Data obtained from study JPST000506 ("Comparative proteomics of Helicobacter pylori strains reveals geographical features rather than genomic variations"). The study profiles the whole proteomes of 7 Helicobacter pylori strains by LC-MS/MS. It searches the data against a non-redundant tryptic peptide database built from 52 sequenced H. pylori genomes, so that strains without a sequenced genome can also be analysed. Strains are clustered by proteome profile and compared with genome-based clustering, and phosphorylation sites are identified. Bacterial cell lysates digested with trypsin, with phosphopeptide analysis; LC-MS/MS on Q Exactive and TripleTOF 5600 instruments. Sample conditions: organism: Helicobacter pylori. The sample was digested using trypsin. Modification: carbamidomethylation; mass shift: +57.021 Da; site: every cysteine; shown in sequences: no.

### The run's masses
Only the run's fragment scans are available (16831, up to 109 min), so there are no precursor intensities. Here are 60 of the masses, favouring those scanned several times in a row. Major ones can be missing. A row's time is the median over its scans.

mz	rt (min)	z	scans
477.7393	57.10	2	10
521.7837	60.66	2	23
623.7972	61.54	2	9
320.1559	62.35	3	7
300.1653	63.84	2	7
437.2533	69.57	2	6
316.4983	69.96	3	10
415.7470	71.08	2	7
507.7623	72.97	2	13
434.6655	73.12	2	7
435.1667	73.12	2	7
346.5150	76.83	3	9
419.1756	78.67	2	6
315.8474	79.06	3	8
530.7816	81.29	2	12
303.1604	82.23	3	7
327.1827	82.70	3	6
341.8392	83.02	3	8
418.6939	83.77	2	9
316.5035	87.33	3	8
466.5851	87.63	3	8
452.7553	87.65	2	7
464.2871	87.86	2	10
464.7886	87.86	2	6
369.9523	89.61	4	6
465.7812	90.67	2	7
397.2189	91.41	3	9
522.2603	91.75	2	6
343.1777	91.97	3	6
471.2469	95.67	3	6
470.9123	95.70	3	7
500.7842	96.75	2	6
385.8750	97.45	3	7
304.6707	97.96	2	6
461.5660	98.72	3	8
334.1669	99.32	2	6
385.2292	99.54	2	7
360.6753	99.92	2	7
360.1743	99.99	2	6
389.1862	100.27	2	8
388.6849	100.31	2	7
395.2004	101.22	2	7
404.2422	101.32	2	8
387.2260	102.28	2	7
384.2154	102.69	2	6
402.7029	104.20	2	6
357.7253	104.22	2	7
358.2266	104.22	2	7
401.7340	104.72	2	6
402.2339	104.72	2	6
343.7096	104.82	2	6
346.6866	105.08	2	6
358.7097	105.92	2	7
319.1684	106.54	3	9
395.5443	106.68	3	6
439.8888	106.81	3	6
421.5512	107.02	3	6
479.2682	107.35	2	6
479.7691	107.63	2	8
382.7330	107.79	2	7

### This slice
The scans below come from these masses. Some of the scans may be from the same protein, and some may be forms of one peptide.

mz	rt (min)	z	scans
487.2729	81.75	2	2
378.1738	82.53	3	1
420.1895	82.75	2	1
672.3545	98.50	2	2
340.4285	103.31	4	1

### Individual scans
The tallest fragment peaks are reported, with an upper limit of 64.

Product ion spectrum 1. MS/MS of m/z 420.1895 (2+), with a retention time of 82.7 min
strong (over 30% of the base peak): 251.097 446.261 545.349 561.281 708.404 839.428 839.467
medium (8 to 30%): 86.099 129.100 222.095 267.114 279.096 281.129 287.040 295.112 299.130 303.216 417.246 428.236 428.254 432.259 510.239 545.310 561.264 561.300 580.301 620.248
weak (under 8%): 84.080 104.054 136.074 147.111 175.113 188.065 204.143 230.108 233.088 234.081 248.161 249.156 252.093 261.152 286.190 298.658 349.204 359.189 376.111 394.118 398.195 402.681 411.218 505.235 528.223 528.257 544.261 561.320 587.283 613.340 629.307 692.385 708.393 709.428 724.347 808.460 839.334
Peaks accounted for: 84.080 (Imm-K-NH3), 129.100 (y1-H2O), 136.074 (Imm-Y), 147.111 (y1), 248.161 (y2), 251.097 (a2), 279.096 (b2), 349.204 (y3), 376.111 (b3-H2O), 394.118 (b3), 428.254 (y4-H2O), 446.261 (y4), 544.261 (y5-NH3), 561.281 (y5), 724.347 (y6)
Match: DYDPTTK (confidence 0.99)
From: Probable endolytic peptidoglycan transglycosylase RlpA (rlpA, A0A6F8EW92)

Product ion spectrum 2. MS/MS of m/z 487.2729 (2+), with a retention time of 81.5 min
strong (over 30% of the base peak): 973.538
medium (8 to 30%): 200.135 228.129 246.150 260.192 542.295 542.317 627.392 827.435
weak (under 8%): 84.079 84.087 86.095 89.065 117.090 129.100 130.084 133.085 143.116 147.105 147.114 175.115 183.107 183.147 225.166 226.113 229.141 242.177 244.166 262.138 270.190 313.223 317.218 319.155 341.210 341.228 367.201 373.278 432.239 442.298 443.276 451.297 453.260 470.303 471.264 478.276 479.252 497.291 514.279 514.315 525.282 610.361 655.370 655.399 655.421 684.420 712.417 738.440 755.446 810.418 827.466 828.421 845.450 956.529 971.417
Peaks accounted for: 86.095 (Imm-L/I), 129.100 (y1-H2O), 130.084 (y1-NH3), 147.114 (y1), 262.138 (y2), 270.190 (b2), 319.155 (y3), 367.201 (b3-NH3), 432.239 (y4), 453.260 (b4-H2O), 471.264 (b4), 478.276 (parent-H2O^2+), 525.282 (b5-NH3), 542.295 (b5), 627.392 (a6), 655.399 (b6), 712.417 (b7), 810.418 (b8-NH3), 827.435 (b8), 973.538 (parent)
Match: RLNSALGDK (confidence 0.99)
From: Aminopeptidase HP_1037 (HP_1037, O25681)

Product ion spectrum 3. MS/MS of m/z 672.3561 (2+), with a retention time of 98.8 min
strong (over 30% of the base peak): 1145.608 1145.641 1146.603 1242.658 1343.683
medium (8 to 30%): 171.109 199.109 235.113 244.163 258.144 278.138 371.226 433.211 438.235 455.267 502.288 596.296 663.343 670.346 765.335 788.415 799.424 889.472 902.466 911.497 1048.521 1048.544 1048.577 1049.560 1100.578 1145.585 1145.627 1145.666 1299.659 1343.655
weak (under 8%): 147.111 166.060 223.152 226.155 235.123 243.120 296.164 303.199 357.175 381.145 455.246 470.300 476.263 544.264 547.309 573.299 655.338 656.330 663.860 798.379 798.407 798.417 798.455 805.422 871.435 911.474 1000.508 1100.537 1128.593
Peaks accounted for: 147.111 (y1), 199.109 (b2), 226.155 (y2-H2O), 244.163 (y2), 296.164 (b3), 433.211 (b4), 438.235 (y4-NH3), 455.267 (y4), 573.299 (y10^2+), 663.343 (parent-H2O^2+), 670.346 (y6), 788.415 (b7), 798.407 (y7), 871.435 (b8-H2O), 911.497 (y8), 1048.544 (y9), 1100.537 (b10), 1128.593 (y10-NH3), 1145.608 (y10), 1242.658 (y11)
Match: TPPHLQNTPNPK (confidence 0.99)
From: Campylobacter invasion antigen D C-terminal domain-containing protein (HPATCC43504_00360, A0AAD1DDQ7)

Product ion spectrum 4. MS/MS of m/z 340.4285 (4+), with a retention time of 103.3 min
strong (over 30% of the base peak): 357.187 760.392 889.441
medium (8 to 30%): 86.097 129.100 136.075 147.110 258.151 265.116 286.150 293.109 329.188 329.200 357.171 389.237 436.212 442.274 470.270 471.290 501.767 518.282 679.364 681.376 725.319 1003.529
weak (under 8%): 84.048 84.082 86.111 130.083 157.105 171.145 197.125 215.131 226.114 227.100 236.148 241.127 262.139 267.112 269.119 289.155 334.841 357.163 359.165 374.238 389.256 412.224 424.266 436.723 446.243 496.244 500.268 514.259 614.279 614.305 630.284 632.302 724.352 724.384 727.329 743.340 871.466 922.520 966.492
Peaks accounted for: 86.097 (Imm-L/I), 129.100 (y1-H2O), 147.110 (y1), 258.151 (a2), 262.139 (y2), 269.119 (b2-NH3), 286.150 (b2), 329.188 (a3), 334.841 (y8^3+), 357.187 (b3), 436.212 (y7-H2O^2+), 442.274 (a4), 470.270 (b4), 501.767 (y8^2+), 514.259 (internal-ELRD), 630.284 (y5-NH3), 760.392 (y6), 889.441 (y7), 966.492 (b8-NH3)
Match: REALELRDNDK (confidence 0.99)
From: Enolase (eno, P48285)

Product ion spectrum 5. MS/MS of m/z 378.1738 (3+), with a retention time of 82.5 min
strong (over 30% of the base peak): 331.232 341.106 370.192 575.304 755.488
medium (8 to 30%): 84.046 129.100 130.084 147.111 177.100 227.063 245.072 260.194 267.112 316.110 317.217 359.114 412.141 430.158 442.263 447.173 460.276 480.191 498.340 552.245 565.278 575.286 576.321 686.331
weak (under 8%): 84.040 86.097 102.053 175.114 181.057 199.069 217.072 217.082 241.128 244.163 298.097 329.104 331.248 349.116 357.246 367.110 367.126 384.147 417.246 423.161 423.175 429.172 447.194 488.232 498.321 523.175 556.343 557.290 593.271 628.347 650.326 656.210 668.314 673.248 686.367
Peaks accounted for: 86.097 (Imm-L/I), 102.053 (a1), 129.100 (y1-H2O), 130.084 (y1-NH3), 147.111 (y1), 217.082 (a2), 227.063 (b2-H2O), 245.072 (b2), 260.194 (y2), 316.110 (internal-DEA), 331.232 (y3), 341.106 (b3-H2O), 359.114 (b3), 412.141 (b4-H2O), 429.172 (internal-DNAQ), 430.158 (b4), 442.263 (y4-H2O), 460.276 (y4), 557.290 (y5-H2O), 575.304 (y5), 656.210 (b6-NH3), 673.248 (b6), 686.331 (y6-NH3)
Match: EDNAQDEAIK (confidence 0.99)
From: Lipoprotein (EC547_01395, A0AB37V165)

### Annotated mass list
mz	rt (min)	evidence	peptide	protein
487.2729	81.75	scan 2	RLNSALGDK	HP_1037
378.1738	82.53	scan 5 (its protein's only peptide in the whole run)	EDNAQDEAIK	Lipoprotein (A0AB37V165) (rests on one peptide)
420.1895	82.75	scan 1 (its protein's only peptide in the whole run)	DYDPTTK	rlpA (rests on one peptide)
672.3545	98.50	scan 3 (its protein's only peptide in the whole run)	TPPHLQNTPNPK	Campylobacter invasion antigen D C-terminal domain-containing protein (A0AAD1DDQ7) (rests on one peptide)
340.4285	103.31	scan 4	REALELRDNDK	eno